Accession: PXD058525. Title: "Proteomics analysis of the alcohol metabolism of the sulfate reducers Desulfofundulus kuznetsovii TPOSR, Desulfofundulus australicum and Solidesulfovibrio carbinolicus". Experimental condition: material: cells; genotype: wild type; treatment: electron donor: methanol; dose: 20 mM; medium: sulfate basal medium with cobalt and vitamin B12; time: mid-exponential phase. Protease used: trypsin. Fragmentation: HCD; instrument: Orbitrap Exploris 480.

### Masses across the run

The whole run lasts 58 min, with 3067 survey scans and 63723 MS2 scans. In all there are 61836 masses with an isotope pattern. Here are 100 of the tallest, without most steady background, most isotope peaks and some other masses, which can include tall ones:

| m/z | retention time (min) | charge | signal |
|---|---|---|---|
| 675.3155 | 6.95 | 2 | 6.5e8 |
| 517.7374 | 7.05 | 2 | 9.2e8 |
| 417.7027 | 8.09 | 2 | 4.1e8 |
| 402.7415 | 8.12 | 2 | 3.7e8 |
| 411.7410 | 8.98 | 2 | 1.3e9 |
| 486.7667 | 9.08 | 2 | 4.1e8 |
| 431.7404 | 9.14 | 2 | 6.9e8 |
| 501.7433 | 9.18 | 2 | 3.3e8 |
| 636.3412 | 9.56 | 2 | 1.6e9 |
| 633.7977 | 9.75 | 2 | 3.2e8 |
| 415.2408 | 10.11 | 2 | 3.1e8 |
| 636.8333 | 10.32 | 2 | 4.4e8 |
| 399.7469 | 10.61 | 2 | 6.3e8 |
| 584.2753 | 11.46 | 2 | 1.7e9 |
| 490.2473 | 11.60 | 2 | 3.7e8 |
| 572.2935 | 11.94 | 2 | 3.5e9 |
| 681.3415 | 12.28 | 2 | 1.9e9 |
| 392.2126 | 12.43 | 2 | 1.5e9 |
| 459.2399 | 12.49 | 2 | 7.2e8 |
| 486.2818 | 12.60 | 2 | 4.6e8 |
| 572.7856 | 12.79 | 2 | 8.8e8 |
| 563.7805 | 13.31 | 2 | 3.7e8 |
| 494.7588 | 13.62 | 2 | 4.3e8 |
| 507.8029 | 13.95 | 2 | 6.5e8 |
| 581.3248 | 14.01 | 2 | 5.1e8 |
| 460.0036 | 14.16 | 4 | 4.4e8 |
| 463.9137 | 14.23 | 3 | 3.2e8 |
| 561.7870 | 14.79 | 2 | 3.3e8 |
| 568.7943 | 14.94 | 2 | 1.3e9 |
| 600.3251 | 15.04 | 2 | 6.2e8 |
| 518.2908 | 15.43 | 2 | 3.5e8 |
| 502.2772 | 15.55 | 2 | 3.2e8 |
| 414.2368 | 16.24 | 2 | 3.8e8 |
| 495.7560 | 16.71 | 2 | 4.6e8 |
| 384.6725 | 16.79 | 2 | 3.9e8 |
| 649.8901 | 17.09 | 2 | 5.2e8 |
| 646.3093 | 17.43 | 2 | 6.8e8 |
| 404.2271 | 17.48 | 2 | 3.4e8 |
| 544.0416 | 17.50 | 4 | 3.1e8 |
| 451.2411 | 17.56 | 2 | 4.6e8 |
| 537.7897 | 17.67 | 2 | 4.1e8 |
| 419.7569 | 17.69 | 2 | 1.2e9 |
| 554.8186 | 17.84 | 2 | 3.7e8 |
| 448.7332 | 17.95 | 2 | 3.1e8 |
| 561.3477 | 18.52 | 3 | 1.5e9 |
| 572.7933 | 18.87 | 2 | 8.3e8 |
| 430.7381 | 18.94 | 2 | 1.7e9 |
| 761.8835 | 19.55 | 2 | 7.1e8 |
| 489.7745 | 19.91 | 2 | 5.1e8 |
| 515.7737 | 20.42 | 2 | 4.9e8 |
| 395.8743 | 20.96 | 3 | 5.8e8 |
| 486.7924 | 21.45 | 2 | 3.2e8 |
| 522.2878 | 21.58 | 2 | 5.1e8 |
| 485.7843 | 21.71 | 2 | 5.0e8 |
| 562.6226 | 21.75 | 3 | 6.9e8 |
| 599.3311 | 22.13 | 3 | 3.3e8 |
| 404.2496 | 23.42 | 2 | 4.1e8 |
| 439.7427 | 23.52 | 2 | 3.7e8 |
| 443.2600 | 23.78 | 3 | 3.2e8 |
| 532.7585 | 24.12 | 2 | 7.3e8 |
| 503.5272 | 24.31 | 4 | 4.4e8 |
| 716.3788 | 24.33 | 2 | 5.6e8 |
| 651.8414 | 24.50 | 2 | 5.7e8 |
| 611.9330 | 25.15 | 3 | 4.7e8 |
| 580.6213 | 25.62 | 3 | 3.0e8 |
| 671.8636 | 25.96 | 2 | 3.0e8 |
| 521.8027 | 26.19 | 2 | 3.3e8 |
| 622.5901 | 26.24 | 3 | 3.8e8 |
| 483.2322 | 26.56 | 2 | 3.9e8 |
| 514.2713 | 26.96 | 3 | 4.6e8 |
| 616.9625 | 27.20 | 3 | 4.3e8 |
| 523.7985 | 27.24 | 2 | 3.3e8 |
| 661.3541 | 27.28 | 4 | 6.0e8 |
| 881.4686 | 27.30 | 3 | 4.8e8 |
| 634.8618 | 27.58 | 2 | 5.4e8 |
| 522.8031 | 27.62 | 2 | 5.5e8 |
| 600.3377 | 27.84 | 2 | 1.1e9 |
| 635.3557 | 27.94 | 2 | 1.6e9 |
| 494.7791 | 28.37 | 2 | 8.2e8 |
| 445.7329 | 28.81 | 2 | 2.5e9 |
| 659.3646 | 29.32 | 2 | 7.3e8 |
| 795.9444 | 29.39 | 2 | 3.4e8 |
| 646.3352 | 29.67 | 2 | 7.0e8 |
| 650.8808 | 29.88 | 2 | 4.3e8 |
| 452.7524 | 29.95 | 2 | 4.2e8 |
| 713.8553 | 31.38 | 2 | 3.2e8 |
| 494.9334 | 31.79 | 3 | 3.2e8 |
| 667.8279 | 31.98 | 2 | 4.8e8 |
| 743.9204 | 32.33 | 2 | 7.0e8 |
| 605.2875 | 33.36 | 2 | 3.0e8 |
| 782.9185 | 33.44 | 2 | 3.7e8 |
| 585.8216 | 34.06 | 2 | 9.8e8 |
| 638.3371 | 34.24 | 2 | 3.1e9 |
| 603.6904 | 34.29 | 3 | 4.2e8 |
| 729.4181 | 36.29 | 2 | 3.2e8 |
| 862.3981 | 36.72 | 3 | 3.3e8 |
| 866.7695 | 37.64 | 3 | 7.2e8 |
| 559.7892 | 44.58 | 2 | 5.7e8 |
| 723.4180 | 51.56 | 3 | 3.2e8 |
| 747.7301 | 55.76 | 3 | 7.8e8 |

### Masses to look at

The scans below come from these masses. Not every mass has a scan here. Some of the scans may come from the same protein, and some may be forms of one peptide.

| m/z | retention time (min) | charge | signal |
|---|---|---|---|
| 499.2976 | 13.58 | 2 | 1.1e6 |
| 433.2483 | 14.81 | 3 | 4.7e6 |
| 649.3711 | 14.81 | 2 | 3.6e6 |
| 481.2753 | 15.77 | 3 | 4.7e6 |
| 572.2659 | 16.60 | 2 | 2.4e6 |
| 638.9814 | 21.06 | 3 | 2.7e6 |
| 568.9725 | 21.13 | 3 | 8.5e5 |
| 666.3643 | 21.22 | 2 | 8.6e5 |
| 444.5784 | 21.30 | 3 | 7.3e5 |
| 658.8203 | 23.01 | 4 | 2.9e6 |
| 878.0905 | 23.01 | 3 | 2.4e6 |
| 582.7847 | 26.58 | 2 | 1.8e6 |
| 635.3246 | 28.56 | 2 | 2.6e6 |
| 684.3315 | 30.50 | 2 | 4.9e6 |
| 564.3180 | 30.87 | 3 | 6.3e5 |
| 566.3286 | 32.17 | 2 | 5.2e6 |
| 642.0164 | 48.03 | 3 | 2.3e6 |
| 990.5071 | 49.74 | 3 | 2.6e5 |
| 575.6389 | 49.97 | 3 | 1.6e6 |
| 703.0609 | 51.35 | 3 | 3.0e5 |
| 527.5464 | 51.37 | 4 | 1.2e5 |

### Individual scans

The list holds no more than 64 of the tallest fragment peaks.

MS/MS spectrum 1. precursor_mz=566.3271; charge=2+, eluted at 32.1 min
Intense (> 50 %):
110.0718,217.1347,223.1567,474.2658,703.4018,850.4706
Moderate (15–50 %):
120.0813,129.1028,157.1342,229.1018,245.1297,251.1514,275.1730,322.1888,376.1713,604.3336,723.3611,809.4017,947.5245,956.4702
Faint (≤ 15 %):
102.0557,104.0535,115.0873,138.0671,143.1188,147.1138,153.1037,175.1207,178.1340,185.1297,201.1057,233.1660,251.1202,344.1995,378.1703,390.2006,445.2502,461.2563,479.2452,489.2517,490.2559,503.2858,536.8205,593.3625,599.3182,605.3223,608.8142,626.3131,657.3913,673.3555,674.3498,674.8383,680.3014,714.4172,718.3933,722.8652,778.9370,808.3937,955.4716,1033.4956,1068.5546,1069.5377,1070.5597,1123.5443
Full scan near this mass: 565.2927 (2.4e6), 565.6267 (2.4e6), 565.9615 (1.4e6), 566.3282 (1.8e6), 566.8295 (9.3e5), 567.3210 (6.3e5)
Best candidate: ALPFVTIDGAK [99%]
Ion assignments: 120.0813 = immonium F | 129.1028 = y1-H2O | 147.1138 = y1 | 157.1342 = a2 | 185.1297 = b2 | 275.1730 = y3 | 344.1995 = int. PFV | 390.2006 = y4 | 445.2502 = int. PFVT | 474.2658 = y9 2+ | 503.2858 = y5 | 604.3336 = y6 | 673.3555 = int. PFVTID | 703.4018 = y7 | 850.4706 = y8 | 947.5245 = y9
Looks chimeric with: HLPMFLFKDQDFR (3+, m/z 565.29): 175.1207 = y1 | 251.1514 = b2 | 322.1888 = y2 | 479.2452 = b4 | 626.3131 = b5 | 680.3014 = y5 | 808.3937 = y6 | 955.4716 = y7 | 1068.5546 = y8

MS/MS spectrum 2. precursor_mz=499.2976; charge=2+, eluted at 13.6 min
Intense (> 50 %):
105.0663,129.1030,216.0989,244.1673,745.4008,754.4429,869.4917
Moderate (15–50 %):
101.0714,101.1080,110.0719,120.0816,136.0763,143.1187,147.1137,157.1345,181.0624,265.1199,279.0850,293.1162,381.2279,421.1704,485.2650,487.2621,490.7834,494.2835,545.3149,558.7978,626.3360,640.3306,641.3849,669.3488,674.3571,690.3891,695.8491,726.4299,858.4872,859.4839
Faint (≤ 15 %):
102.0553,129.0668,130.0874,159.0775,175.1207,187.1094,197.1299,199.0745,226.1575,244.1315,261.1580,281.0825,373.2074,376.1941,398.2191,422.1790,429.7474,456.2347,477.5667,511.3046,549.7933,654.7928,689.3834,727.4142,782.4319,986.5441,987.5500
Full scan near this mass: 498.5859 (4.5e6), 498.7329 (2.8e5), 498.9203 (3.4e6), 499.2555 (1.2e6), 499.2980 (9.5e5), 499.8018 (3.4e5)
Best candidate: KDIFIHPK [99%]
Ion assignments: 101.1080 = a1 | 110.0719 = immonium H | 120.0816 = immonium F | 129.1030 = y1-H2O | 130.0874 = y1-NH3 | 147.1137 = y1 | 226.1575 = y2-H2O | 244.1315 = b2 | 244.1673 = y2 | 381.2279 = y3 | 398.2191 = int. FIH | 487.2621 = b4-NH3 | 490.7834 = p-NH3 2+ | 511.3046 = int. IFIH | 641.3849 = y5 | 869.4917 = y7

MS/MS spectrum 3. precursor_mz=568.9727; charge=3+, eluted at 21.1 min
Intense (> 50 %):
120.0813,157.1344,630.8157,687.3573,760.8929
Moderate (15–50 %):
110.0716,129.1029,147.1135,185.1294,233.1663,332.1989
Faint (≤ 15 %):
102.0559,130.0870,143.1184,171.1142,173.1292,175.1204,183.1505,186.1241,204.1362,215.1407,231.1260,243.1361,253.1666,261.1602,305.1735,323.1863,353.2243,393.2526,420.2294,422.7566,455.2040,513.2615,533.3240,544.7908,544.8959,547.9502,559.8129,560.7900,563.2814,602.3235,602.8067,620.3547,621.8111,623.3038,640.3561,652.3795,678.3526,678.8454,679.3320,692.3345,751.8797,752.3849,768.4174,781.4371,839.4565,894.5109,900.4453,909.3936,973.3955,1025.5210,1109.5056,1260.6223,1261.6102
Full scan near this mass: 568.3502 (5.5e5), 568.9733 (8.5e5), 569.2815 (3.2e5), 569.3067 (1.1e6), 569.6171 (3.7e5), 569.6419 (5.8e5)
Best candidate: ALFLGDEDERKNLGK [99%]
Ion assignments: 102.0559 = immonium E | 120.0813 = immonium F | 129.1029 = y1-H2O | 130.0870 = y1-NH3 | 143.1184 = int. LG-CO | 147.1135 = y1 | 157.1344 = a2 | 171.1142 = int. LG | 185.1294 = b2 | 186.1241 = y2-H2O | 204.1362 = y2 | 233.1663 = int. LF-CO | 261.1602 = int. LF | 332.1989 = b3 | 422.7566 = y7 2+ | 544.7908 = y9 2+ | 621.8111 = y11-H2O 2+ | 630.8157 = y11 2+ | 678.3526 = y12-H2O 2+ | 678.8454 = y12-NH3 2+ | 687.3573 = y12 2+ | 752.3849 = y13-NH3 2+ | 760.8929 = y13 2+ | 1260.6223 = y11

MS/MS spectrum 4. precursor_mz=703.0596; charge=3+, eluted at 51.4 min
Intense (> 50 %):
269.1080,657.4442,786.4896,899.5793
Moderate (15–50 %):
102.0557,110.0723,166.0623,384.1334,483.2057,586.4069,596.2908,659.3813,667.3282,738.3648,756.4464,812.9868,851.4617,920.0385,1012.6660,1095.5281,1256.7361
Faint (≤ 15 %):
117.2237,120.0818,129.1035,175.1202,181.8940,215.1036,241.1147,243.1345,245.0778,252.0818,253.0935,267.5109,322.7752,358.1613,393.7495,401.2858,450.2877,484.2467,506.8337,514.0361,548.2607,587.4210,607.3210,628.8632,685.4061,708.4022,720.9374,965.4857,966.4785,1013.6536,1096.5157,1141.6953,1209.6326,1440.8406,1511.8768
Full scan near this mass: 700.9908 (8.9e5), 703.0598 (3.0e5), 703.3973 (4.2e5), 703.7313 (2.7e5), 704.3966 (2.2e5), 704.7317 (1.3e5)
Best candidate: MHDVLAALDELLEAGKIIR [99%]
Ion assignments: 102.0557 = immonium E | 110.0723 = immonium H | 175.1202 = y1 | 215.1036 = int. DV | 241.1147 = a2 | 243.1345 = int. EL | 245.0778 = int. DE | 253.0935 = int. HD | 269.1080 = b2 | 358.1613 = int. LDE | 384.1334 = b3 | 393.7495 = y7 2+ | 401.2858 = y3 | 450.2877 = y8 2+ | 483.2057 = b4 | 506.8337 = y9 2+ | 548.2607 = b10 2+ | 586.4069 = y5 | 596.2908 = b5 | 628.8632 = y11 2+ | 657.4442 = y6 | 659.3813 = y18 3+ | 667.3282 = b6 | 685.4061 = y12 2+ | 720.9374 = y13 2+ | 738.3648 = b7 | 756.4464 = y14 2+ | 786.4896 = y7 | 812.9868 = y15 2+ | 851.4617 = b8 | 899.5793 = y8 | 920.0385 = y17 2+ | 966.4785 = b9 | 1012.6660 = y9 | 1095.5281 = b10 | 1141.6953 = y10 | 1256.7361 = y11 | 1440.8406 = y13 | 1511.8768 = y14

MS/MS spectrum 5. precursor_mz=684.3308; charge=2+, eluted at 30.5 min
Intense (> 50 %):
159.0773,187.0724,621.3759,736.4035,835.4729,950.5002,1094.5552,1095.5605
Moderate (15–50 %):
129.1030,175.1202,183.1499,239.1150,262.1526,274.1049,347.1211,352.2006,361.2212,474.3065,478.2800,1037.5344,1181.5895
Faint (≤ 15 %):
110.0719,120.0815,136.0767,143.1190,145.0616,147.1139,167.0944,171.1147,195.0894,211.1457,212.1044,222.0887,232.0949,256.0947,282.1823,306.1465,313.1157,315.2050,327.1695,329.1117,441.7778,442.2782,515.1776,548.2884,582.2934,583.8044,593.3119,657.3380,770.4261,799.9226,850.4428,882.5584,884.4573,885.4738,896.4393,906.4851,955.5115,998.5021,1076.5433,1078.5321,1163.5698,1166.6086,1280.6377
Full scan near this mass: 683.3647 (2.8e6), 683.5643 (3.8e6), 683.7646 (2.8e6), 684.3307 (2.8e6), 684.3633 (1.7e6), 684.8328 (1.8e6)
Best candidate: DASGSDVDFLVSR [99%]
Ion assignments: 120.0815 = immonium F | 145.0616 = int. SG | 159.0773 = a2 | 175.1202 = y1 | 187.0724 = b2 | 232.0949 = int. SGS | 256.0947 = b3-H2O | 262.1526 = y2 | 274.1049 = b3 | 313.1157 = b4-H2O | 347.1211 = int. SGSD | 361.2212 = y3 | 474.3065 = y4 | 515.1776 = b6-H2O | 582.2934 = y11-H2O 2+ | 621.3759 = y5 | 736.4035 = y6 | 835.4729 = y7 | 950.5002 = y8 | 1037.5344 = y9 | 1076.5433 = y10-H2O | 1094.5552 = y10 | 1095.5605 = y10 13C | 1163.5698 = y11-H2O | 1181.5895 = y11

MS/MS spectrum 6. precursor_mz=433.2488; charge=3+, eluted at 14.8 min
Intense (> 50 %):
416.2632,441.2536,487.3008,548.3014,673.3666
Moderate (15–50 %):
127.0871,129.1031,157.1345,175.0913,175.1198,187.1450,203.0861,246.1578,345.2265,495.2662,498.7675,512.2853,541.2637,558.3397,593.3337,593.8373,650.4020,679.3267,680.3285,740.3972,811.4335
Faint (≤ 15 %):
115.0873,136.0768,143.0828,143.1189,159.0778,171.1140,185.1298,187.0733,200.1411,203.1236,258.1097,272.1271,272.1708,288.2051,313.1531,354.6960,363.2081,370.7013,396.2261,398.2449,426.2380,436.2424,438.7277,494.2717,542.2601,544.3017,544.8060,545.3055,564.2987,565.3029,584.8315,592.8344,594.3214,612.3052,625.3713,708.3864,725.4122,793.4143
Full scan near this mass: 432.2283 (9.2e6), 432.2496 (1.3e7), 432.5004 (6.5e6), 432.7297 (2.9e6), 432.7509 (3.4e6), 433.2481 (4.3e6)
Best candidate: KAPGTGIDAAAVAR [99%]
Ion assignments: 175.1198 = y1 | 200.1411 = b2 | 246.1578 = y2 | 258.1097 = int. DAA | 313.1531 = int. PGTG | 345.2265 = y3 | 370.7013 = b8 2+ | 416.2632 = y4 | 426.2380 = int. PGTGI | 487.3008 = y5 | 494.2717 = b6-H2O | 512.2853 = b6 | 541.2637 = int. PGTGID | 558.3397 = y6 | 625.3713 = b7 | 673.3666 = y7 | 740.3972 = b8 | 811.4335 = b9

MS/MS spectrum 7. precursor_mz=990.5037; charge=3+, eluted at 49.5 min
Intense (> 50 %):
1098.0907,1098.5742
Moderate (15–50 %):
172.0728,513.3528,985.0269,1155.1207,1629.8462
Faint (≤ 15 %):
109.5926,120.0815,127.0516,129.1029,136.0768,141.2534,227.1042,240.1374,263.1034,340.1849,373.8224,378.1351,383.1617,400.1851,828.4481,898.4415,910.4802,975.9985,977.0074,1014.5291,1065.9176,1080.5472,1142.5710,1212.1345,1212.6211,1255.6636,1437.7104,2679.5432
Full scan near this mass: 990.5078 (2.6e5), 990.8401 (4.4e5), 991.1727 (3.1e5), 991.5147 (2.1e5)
Best candidate: GNLDFDLPEPEILFNLQGEAEDIRPK [90%]
Ion assignments: 120.0815 = immonium F | 129.1029 = y1-H2O | 172.0728 = b2 | 227.1042 = int. PE | 263.1034 = int. DF | 383.1617 = b4-NH3 | 400.1851 = b4 | 513.3528 = y4 | 828.4481 = y7 | 985.0269 = y17 2+ | 1014.5291 = y9 | 1098.0907 = y19 2+ | 1142.5710 = y10 | 1212.1345 = y21 2+ | 1255.6636 = y11 | 1629.8462 = y14

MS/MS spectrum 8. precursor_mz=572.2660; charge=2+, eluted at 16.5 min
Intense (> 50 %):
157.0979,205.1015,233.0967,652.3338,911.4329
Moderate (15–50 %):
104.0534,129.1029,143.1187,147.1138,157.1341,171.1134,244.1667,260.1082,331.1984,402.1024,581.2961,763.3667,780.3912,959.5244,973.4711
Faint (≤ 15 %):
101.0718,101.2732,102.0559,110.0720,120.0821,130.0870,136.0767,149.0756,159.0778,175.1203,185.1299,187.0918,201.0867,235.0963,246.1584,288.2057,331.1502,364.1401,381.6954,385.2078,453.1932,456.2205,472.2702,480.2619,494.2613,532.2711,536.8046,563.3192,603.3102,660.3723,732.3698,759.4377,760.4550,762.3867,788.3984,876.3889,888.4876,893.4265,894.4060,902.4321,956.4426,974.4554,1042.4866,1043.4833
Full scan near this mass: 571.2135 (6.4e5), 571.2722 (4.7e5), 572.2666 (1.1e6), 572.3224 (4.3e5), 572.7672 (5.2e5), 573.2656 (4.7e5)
Best candidate: TMMQASYSPK [99%]
Ion assignments: 101.0718 = immonium Q | 104.0534 = immonium M | 129.1029 = y1-H2O | 130.0870 = y1-NH3 | 136.0767 = immonium Y | 147.1138 = y1 | 159.0778 = int. AS | 205.1015 = a2 | 233.0967 = b2 | 244.1667 = y2 | 260.1082 = int. MQ | 331.1984 = y3 | 364.1401 = b3 | 381.6954 = y7-H2O 2+ | 456.2205 = y8 2+ | 494.2613 = y4 | 581.2961 = y5 | 652.3338 = y6 | 762.3867 = y7-H2O | 763.3667 = y7-NH3 | 780.3912 = y7 | 893.4265 = y8-H2O | 894.4060 = y8-NH3 | 911.4329 = y8
Looks chimeric with: ALAEVKDEIR (2+, m/z 572.32): 175.1203 = y1 | 185.1299 = b2 | 288.2057 = y2 | 385.2078 = b4 | 532.2711 = y4 | 660.3723 = y5 | 759.4377 = y6 | 888.4876 = y7 | 959.5244 = y8

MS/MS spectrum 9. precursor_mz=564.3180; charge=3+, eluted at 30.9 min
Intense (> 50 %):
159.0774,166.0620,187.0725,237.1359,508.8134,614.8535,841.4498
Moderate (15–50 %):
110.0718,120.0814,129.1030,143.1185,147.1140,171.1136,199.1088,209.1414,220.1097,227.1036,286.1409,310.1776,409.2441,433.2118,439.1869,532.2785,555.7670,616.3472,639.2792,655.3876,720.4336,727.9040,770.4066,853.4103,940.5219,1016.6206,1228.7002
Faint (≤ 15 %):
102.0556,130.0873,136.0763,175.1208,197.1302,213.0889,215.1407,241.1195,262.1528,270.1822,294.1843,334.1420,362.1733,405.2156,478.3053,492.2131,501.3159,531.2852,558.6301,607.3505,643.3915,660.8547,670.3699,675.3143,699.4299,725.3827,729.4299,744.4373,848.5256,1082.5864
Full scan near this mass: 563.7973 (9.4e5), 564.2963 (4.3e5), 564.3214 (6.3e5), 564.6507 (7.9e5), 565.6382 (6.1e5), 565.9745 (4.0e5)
Best candidate: VHPEPDPAKLEALFK [90%]
Ion assignments: 102.0556 = immonium E | 110.0718 = immonium H | 120.0814 = immonium F | 129.1030 = y1-H2O | 130.0873 = y1-NH3 | 147.1140 = y1 | 209.1414 = a2 | 237.1359 = b2 | 294.1843 = y2 | 439.1869 = int. PEPD | 478.3053 = y4 | 508.8134 = y9 2+ | 607.3505 = y5 | 614.8535 = y11 2+ | 670.3699 = y12-H2O 2+ | 675.3143 = b6 | 720.4336 = y6 | 727.9040 = y13 2+ | 848.5256 = y7 | 1016.6206 = y9 | 1228.7002 = y11
Looks chimeric with: DAVADFVVYK (2+, m/z 563.80): 187.0725 = b2 | 286.1409 = b3 | 310.1776 = y2 | 409.2441 = y3 | 655.3876 = y5 | 841.4498 = y7 | 940.5219 = y8

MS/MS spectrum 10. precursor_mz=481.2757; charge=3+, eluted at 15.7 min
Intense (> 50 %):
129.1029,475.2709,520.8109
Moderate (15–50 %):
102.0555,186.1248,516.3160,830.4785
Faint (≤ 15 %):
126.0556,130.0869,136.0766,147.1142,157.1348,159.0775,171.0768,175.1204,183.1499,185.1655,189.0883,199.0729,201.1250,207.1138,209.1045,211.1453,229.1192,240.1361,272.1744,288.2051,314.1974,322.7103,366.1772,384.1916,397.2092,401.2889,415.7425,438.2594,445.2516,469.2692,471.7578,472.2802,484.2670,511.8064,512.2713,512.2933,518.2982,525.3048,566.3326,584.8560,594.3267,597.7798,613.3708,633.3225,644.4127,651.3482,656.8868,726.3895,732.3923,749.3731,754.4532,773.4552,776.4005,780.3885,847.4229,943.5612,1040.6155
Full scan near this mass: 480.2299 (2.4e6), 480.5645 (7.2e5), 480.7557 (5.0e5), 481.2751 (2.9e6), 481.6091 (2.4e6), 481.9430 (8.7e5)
Best candidate: ESGKPLGEKDLLR [99%]
Ion assignments: 102.0555 = a1 | 175.1204 = y1 | 183.1499 = int. PL-CO | 186.1248 = int. GK | 189.0883 = a2 | 199.0729 = b2-H2O | 201.1250 = int. DL-CO | 211.1453 = int. PL | 229.1192 = int. DL | 288.2051 = y2 | 314.1974 = y5-NH3 2+ | 322.7103 = y5 2+ | 384.1916 = b4-H2O | 397.2092 = int. PLGE | 401.2889 = y3 | 415.7425 = y7 2+ | 438.2594 = y12 3+ | 472.2802 = y8 2+ | 475.2709 = p-H2O 3+ | 511.8064 = y9-H2O 2+ | 512.2933 = y9-NH3 2+ | 516.3160 = y4 | 520.8109 = y9 2+ | 525.3048 = int. PLGEK | 584.8560 = y10 2+ | 594.3267 = b6-H2O | 613.3708 = y11 2+ | 644.4127 = y5 | 651.3482 = b7-H2O | 656.8868 = y12 2+ | 773.4552 = y6 | 780.3885 = b8-H2O | 830.4785 = y7 | 943.5612 = y8 | 1040.6155 = y9

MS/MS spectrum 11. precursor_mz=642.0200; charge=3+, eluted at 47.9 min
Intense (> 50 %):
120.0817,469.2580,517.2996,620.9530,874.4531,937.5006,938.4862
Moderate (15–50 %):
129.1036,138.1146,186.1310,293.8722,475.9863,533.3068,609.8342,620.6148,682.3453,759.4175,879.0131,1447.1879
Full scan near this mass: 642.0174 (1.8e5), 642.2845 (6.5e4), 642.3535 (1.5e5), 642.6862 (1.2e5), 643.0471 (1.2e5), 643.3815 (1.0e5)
Best candidate: AKMHDVLAALDELLEAGK [90%]
Ion assignments: 129.1036 = y1-H2O | 469.2580 = b9 2+ | 517.2996 = y5 | 682.3453 = b6 | 759.4175 = y7 | 874.4531 = y8 | 937.5006 = b9

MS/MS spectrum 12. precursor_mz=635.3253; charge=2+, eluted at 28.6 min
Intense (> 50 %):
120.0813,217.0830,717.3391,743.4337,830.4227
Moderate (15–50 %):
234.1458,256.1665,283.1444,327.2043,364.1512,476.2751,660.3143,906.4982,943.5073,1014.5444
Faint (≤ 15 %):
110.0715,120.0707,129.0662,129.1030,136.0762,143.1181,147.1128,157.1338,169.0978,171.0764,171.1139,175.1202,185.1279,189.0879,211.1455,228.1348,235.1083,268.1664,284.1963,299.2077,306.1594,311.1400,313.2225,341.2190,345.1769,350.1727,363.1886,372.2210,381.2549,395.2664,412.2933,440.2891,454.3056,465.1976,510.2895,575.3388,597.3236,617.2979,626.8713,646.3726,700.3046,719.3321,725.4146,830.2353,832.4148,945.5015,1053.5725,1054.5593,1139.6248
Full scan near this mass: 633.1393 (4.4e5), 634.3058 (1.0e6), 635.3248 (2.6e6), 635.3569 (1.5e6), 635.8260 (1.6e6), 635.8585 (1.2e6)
Best candidate: TDFYPAVIESK [99%]
Ion assignments: 120.0813 = immonium F | 129.1030 = y1-H2O | 136.0762 = immonium Y | 143.1181 = int. AV-CO | 147.1128 = y1 | 169.0978 = int. PA | 171.1139 = int. AV | 189.0879 = a2 | 217.0830 = b2 | 234.1458 = y2 | 268.1664 = int. PAV | 283.1444 = int. FY-CO | 284.1963 = int. AVI | 311.1400 = int. FY | 345.1769 = y3-H2O | 363.1886 = y3 | 364.1512 = b3 | 372.2210 = y7 2+ | 476.2751 = y4 | 575.3388 = y5 | 597.3236 = int. PAVIES | 646.3726 = y6 | 725.4146 = y7-H2O | 743.4337 = y7 | 906.4982 = y8 | 1053.5725 = y9
Looks chimeric with: VGVAIIGPAGEMR (2+, m/z 635.35): 175.1202 = y1 | 256.1665 = b3 | 306.1594 = y2 | 327.2043 = b4 | 440.2891 = b5 | 660.3143 = y6 | 717.3391 = y7 | 830.4227 = y8 | 943.5073 = y9 | 1014.5444 = y10

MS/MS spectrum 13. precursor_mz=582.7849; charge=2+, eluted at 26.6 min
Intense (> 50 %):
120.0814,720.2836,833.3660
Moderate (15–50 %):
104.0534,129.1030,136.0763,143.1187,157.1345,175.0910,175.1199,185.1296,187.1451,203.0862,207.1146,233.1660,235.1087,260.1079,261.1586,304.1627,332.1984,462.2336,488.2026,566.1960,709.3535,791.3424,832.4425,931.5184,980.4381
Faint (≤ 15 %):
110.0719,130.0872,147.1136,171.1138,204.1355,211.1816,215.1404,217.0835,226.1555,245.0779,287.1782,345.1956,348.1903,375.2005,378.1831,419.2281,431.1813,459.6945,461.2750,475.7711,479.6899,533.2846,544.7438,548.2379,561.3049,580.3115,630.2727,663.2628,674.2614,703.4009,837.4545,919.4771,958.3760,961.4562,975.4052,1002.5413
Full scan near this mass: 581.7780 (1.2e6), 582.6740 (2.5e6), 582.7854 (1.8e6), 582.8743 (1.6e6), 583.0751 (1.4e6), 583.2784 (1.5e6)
Against scan 3, the neutral mass is about 540.34 Da lighter. Recurring here: that scan's b2 and b3. Shifted by that mass: that scan's y11 to 720.2836 (y6 here).
Best candidate: ALFLGDEDER [99%]
Ion assignments: 120.0814 = immonium F | 157.1345 = a2 | 175.1199 = y1 | 185.1296 = b2 | 304.1627 = y2 | 332.1984 = b3 | 548.2379 = y4 | 663.2628 = y5 | 720.2836 = y6 | 833.3660 = y7 | 980.4381 = y8

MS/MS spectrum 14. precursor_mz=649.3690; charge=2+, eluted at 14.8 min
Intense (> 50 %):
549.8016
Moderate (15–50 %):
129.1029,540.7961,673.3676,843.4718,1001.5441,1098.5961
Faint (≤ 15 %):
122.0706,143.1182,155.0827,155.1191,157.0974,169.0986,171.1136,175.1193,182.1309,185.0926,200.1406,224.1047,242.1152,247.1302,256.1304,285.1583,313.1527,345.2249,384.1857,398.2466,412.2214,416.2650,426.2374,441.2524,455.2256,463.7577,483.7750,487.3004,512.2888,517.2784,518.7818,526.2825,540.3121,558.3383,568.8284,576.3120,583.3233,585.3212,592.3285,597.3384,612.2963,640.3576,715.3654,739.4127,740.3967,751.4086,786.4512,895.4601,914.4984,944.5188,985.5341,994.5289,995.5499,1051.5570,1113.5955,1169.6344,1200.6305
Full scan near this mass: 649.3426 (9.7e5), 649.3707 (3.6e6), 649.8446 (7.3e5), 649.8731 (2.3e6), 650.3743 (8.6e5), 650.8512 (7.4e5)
Same neutral mass as scan 6, in a different charge state and at about the same time. The peaks in common include that scan's b6, b8, y1, y3, y4, y5, y6 and y7.
Best candidate: KAPGTGIDAAAVAR [99%]
Ion assignments: 143.1182 = int. GI-CO | 155.0827 = int. PG | 169.0986 = int. AP | 171.1136 = int. GI | 175.1193 = y1 | 182.1309 = b2-H2O | 200.1406 = b2 | 256.1304 = int. PGT | 313.1527 = int. PGTG | 345.2249 = y3 | 416.2650 = y4 | 426.2374 = int. PGTGI | 463.7577 = y10-H2O 2+ | 487.3004 = y5 | 512.2888 = b6 | 540.7961 = y12-H2O 2+ | 549.8016 = y12 2+ | 558.3383 = y6 | 576.3120 = y13-H2O 2+ | 585.3212 = y13 2+ | 640.3576 = p-H2O 2+ | 673.3676 = y7 | 740.3967 = b8 | 786.4512 = y8 | 843.4718 = y9 | 944.5188 = y10 | 1001.5441 = y11 | 1098.5961 = y12 | 1169.6344 = y13

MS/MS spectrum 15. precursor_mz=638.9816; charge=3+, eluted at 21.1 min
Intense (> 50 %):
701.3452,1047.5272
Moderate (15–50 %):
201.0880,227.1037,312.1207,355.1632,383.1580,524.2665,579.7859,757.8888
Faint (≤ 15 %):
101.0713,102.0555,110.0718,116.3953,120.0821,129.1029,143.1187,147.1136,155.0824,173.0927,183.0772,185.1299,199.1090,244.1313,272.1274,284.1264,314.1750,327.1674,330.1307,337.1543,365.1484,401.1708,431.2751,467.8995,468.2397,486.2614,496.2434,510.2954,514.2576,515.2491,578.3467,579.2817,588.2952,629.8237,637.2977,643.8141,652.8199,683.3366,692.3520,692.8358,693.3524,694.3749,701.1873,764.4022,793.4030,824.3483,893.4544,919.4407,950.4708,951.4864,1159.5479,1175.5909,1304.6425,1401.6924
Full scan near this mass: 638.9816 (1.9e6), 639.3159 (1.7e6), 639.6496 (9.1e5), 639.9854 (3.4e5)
Best candidate: EAEALPEQPGEADFAGRK [99%]
Ion assignments: 101.0713 = immonium Q | 102.0555 = a1 | 120.0821 = immonium F | 129.1029 = y1-H2O | 147.1136 = y1 | 155.0824 = int. PG | 173.0927 = a2 | 183.0772 = b2-H2O | 185.1299 = int. AL | 199.1090 = int. PE-CO | 201.0880 = b2 | 227.1037 = int. PE | 272.1274 = int. AEA | 284.1264 = int. PGE | 312.1207 = b3-H2O | 314.1750 = int. EAL | 330.1307 = b3 | 337.1543 = int. PEQ-H2O | 355.1632 = int. PEQ | 383.1580 = b4-H2O | 401.1708 = b4 | 431.2751 = y4 | 486.2614 = a5 | 496.2434 = b5-H2O | 514.2576 = b5 | 524.2665 = y10 2+ | 578.3467 = y5 | 579.2817 = y11-H2O 2+ | 579.7859 = y11-NH3 2+ | 588.2952 = y11 2+ | 643.8141 = y12-H2O 2+ | 652.8199 = y12 2+ | 692.3520 = y13-H2O 2+ | 692.8358 = y13-NH3 2+ | 701.3452 = y13 2+ | 757.8888 = y14 2+ | 764.4022 = y7 | 793.4030 = y15 2+ | 893.4544 = y8 | 950.4708 = y9 | 1047.5272 = y10 | 1175.5909 = y11 | 1304.6425 = y12 | 1401.6924 = y13

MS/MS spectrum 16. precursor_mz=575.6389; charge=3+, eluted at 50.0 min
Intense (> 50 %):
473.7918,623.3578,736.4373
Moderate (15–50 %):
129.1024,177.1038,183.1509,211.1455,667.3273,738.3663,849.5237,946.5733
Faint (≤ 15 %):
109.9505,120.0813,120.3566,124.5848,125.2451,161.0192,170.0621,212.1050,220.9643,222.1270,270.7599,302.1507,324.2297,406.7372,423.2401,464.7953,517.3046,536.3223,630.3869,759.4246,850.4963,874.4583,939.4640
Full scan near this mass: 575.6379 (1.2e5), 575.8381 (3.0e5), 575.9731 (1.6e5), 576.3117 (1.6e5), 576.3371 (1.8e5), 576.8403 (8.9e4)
Relative to scan 11, the neutral mass is about 199.14 Da lighter. The peaks in common include that scan's y5, y7 and y8. Moved by the same mass: that scan's b9 to 738.3663 (b7 here).
Best candidate: MHDVLAALDELLEAGK [90%]
Ion assignments: 129.1024 = y1-H2O | 517.3046 = y5 | 630.3869 = y6 | 667.3273 = b6 | 738.3663 = b7 | 759.4246 = y7 | 874.4583 = y8
Looks chimeric with: GFPLLSIFTR (2+, m/z 575.84): 302.1507 = b3 | 423.2401 = y3 | 536.3223 = y4 | 623.3578 = y5 | 736.4373 = y6 | 849.5237 = y7 | 946.5733 = y8

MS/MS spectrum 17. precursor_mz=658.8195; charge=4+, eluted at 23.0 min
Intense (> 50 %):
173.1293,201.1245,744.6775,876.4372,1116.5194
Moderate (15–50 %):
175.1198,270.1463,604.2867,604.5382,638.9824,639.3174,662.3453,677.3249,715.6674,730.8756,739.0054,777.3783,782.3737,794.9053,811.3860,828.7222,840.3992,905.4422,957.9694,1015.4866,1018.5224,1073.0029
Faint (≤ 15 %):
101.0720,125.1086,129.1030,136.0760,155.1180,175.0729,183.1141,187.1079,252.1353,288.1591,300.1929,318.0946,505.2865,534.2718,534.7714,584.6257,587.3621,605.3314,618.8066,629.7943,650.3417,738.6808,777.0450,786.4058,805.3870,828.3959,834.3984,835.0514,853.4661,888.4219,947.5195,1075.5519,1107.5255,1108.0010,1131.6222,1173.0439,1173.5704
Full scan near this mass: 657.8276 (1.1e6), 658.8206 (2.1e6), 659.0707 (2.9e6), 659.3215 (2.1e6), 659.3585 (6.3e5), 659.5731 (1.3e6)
Best candidate: LSSLSDDYYQHNAERHELLGER [99%]
Ion assignments: 101.0720 = immonium Q | 136.0760 = immonium Y | 173.1293 = a2 | 175.0729 = int. SS | 175.1198 = y1 | 183.1141 = b2-H2O | 201.1245 = b2 | 270.1463 = b3-H2O | 288.1591 = b3 | 318.0946 = int. SDD | 505.2865 = y8 2+ | 584.6257 = y14 3+ | 587.3621 = y5 | 605.3314 = y10 2+ | 638.9824 = y15 3+ | 639.3174 = y15 3+ 13C | 662.3453 = y11 2+ | 677.3249 = y16 3+ | 715.6674 = y17 3+ | 730.8756 = y12 2+ | 744.6775 = y18 3+ | 777.0450 = b20 3+ | 782.3737 = y19 3+ | 794.9053 = y13 2+ | 811.3860 = y20 3+ | 840.3992 = y21 3+ | 853.4661 = y7 | 876.4372 = y14 2+ | 957.9694 = y15 2+ | 1015.4866 = y16 2+ | 1073.0029 = y17 2+ | 1107.5255 = y18-H2O 2+ | 1108.0010 = y18-NH3 2+ | 1116.5194 = y18 2+ | 1173.0439 = y19 2+

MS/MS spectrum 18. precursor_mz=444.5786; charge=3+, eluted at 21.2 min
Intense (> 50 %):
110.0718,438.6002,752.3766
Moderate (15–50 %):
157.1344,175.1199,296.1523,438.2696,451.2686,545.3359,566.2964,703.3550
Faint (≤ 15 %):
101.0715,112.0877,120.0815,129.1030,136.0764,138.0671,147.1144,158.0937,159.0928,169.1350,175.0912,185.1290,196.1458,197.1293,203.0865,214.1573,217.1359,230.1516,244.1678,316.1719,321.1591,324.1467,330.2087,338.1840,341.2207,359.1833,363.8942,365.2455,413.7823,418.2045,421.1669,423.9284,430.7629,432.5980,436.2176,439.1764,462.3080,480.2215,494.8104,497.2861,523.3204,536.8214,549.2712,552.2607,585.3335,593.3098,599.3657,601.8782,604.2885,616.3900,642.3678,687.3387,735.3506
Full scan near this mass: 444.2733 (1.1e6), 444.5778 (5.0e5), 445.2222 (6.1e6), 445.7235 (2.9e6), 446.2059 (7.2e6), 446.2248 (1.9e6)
Best candidate: LNHDIPGPFPPK [98%]
Ion assignments: 110.0718 = immonium H | 120.0815 = immonium F | 129.1030 = y1-H2O | 147.1144 = y1 | 244.1678 = y2 | 341.2207 = y3 | 480.2215 = b4 | 593.3098 = b5 | 642.3678 = y6

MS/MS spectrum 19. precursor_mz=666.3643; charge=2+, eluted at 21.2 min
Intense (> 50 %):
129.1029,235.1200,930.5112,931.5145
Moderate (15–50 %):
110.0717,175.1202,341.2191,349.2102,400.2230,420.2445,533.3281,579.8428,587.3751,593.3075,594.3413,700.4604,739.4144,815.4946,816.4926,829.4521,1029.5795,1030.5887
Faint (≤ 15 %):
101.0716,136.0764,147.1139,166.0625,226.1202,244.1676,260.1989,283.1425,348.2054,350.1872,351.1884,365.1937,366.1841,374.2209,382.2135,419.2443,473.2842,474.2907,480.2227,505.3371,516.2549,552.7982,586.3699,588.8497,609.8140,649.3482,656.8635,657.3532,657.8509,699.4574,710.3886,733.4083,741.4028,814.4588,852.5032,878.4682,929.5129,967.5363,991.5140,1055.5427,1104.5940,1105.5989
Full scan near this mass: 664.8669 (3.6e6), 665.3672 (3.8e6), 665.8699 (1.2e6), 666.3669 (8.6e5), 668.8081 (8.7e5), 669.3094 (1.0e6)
The same neutral mass as scan 18, in a different charge state and at about the same time. Shared peaks include that scan's b4, b5, y1, y2 and y3.
Best candidate: LNHDIPGPFPPK [99%]
Ion assignments: 110.0717 = immonium H | 129.1029 = y1-H2O | 147.1139 = y1 | 244.1676 = y2 | 341.2191 = y3 | 365.1937 = b3 | 480.2227 = b4 | 552.7982 = y10 2+ | 593.3075 = b5 | 609.8140 = y11 2+ | 657.3532 = p-H2O 2+ | 657.8509 = p-NH3 2+ | 739.4144 = y7 | 852.5032 = y8 | 967.5363 = y9 | 991.5140 = b9 | 1104.5940 = y10 | 1105.5989 = y10 13C
Looks chimeric with: GDKVDDIIVQAR (2+, m/z 664.87): 175.1202 = y1 | 400.2230 = b4 | 473.2842 = y4 | 586.3699 = y5 | 699.4574 = y6 | 929.5129 = y8

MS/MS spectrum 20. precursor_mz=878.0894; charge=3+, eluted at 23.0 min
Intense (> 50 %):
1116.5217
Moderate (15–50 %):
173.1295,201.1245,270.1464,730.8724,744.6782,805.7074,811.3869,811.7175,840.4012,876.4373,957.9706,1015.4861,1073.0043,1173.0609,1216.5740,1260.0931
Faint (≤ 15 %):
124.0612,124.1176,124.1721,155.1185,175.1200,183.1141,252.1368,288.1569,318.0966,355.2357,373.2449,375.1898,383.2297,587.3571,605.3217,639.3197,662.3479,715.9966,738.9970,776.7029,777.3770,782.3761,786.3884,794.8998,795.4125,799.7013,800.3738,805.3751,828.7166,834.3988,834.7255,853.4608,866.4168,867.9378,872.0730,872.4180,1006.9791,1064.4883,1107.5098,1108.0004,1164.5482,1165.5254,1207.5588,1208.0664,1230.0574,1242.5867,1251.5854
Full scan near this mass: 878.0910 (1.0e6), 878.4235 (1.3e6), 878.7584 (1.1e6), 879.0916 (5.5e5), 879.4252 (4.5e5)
The same neutral mass as scan 17, at another charge and at about the same time. Shared peaks include that scan's y15 2+, y16 2+, y17 2+, y18 2+, y19 2+, y19 3+, y20 3+ and y21 3+.
Best candidate: LSSLSDDYYQHNAERHELLGER [99%]
Ion assignments: 173.1295 = a2 | 175.1200 = y1 | 183.1141 = b2-H2O | 201.1245 = b2 | 270.1464 = b3-H2O | 288.1569 = b3 | 318.0966 = int. SDD | 375.1898 = int. SSLS | 383.2297 = b4-H2O | 587.3571 = y5 | 605.3217 = y10 2+ | 662.3479 = y11 2+ | 730.8724 = y12 2+ | 782.3761 = y19 3+ | 786.3884 = y13-NH3 2+ | 794.8998 = y13 2+ | 811.3869 = y20 3+ | 811.7175 = y20 3+ 13C | 840.4012 = y21 3+ | 853.4608 = y7 | 867.9378 = y14-NH3 2+ | 872.4180 = p-NH3 3+ | 876.4373 = y14 2+ | 957.9706 = y15 2+ | 1006.9791 = y16-NH3 2+ | 1015.4861 = y16 2+ | 1064.4883 = y17-NH3 2+ | 1073.0043 = y17 2+ | 1107.5098 = y18-H2O 2+ | 1108.0004 = y18-NH3 2+ | 1116.5217 = y18 2+ | 1164.5482 = y19-NH3 2+ | 1173.0609 = y19 2+ | 1207.5588 = y20-H2O 2+ | 1208.0664 = y20-NH3 2+ | 1216.5740 = y20 2+ | 1251.5854 = y21-NH3 2+ | 1260.0931 = y21 2+

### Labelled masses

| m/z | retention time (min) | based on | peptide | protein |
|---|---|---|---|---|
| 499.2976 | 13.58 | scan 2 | KDIFIHPK | rnr |
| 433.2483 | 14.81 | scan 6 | KAPGTGIDAAAVAR | rnr |
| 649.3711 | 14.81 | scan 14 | KAPGTGIDAAAVAR | rnr |
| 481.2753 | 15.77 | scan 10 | ESGKPLGEKDLLR | rnr |
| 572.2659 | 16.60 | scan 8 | TMMQASYSPK | rnr |
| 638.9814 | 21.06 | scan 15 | EAEALPEQPGEADFAGRK | rnr |
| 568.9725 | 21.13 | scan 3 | ALFLGDEDERKNLGK | rnr |
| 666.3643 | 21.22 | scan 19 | LNHDIPGPFPPK | rnr |
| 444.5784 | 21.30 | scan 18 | LNHDIPGPFPPK | rnr |
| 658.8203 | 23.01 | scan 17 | LSSLSDDYYQHNAERHELLGER | rnr |
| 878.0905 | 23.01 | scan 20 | LSSLSDDYYQHNAERHELLGER | rnr |
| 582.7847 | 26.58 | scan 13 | ALFLGDEDER | rnr |
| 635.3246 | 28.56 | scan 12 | TDFYPAVIESK | rnr |
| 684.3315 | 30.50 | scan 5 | DASGSDVDFLVSR | rnr |
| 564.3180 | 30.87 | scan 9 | VHPEPDPAKLEALFK | rnr |
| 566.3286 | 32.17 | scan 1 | ALPFVTIDGAK | rnr |
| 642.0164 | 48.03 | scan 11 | AKMHDVLAALDELLEAGK | rnr |
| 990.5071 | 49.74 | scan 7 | GNLDFDLPEPEILFNLQGEAEDIRPK | rnr |
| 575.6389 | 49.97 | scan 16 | MHDVLAALDELLEAGK | rnr |
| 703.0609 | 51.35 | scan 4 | MHDVLAALDELLEAGKIIR | rnr |
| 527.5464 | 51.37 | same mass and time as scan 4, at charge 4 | MHDVLAALDELLEAGKIIR | rnr |

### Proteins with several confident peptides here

- Scans 1, 2, 3, 4, 5, 6, 7, 8, 9, 10, 11, 12, 13, 14, 15, 16, 17, 18, 19 and 20: 17 peptides of Ribonuclease R (rnr, A0A4P6HIZ6, Solidesulfovibrio carbinolicus). These scans cover residues 12-25, 29-41, 48-68, 104-111, 231-242, 246-263, 267-277, 369-379, 390-404, 427-452, 487-501, 527-539, 544-553 and 666-687 of its 738 residues.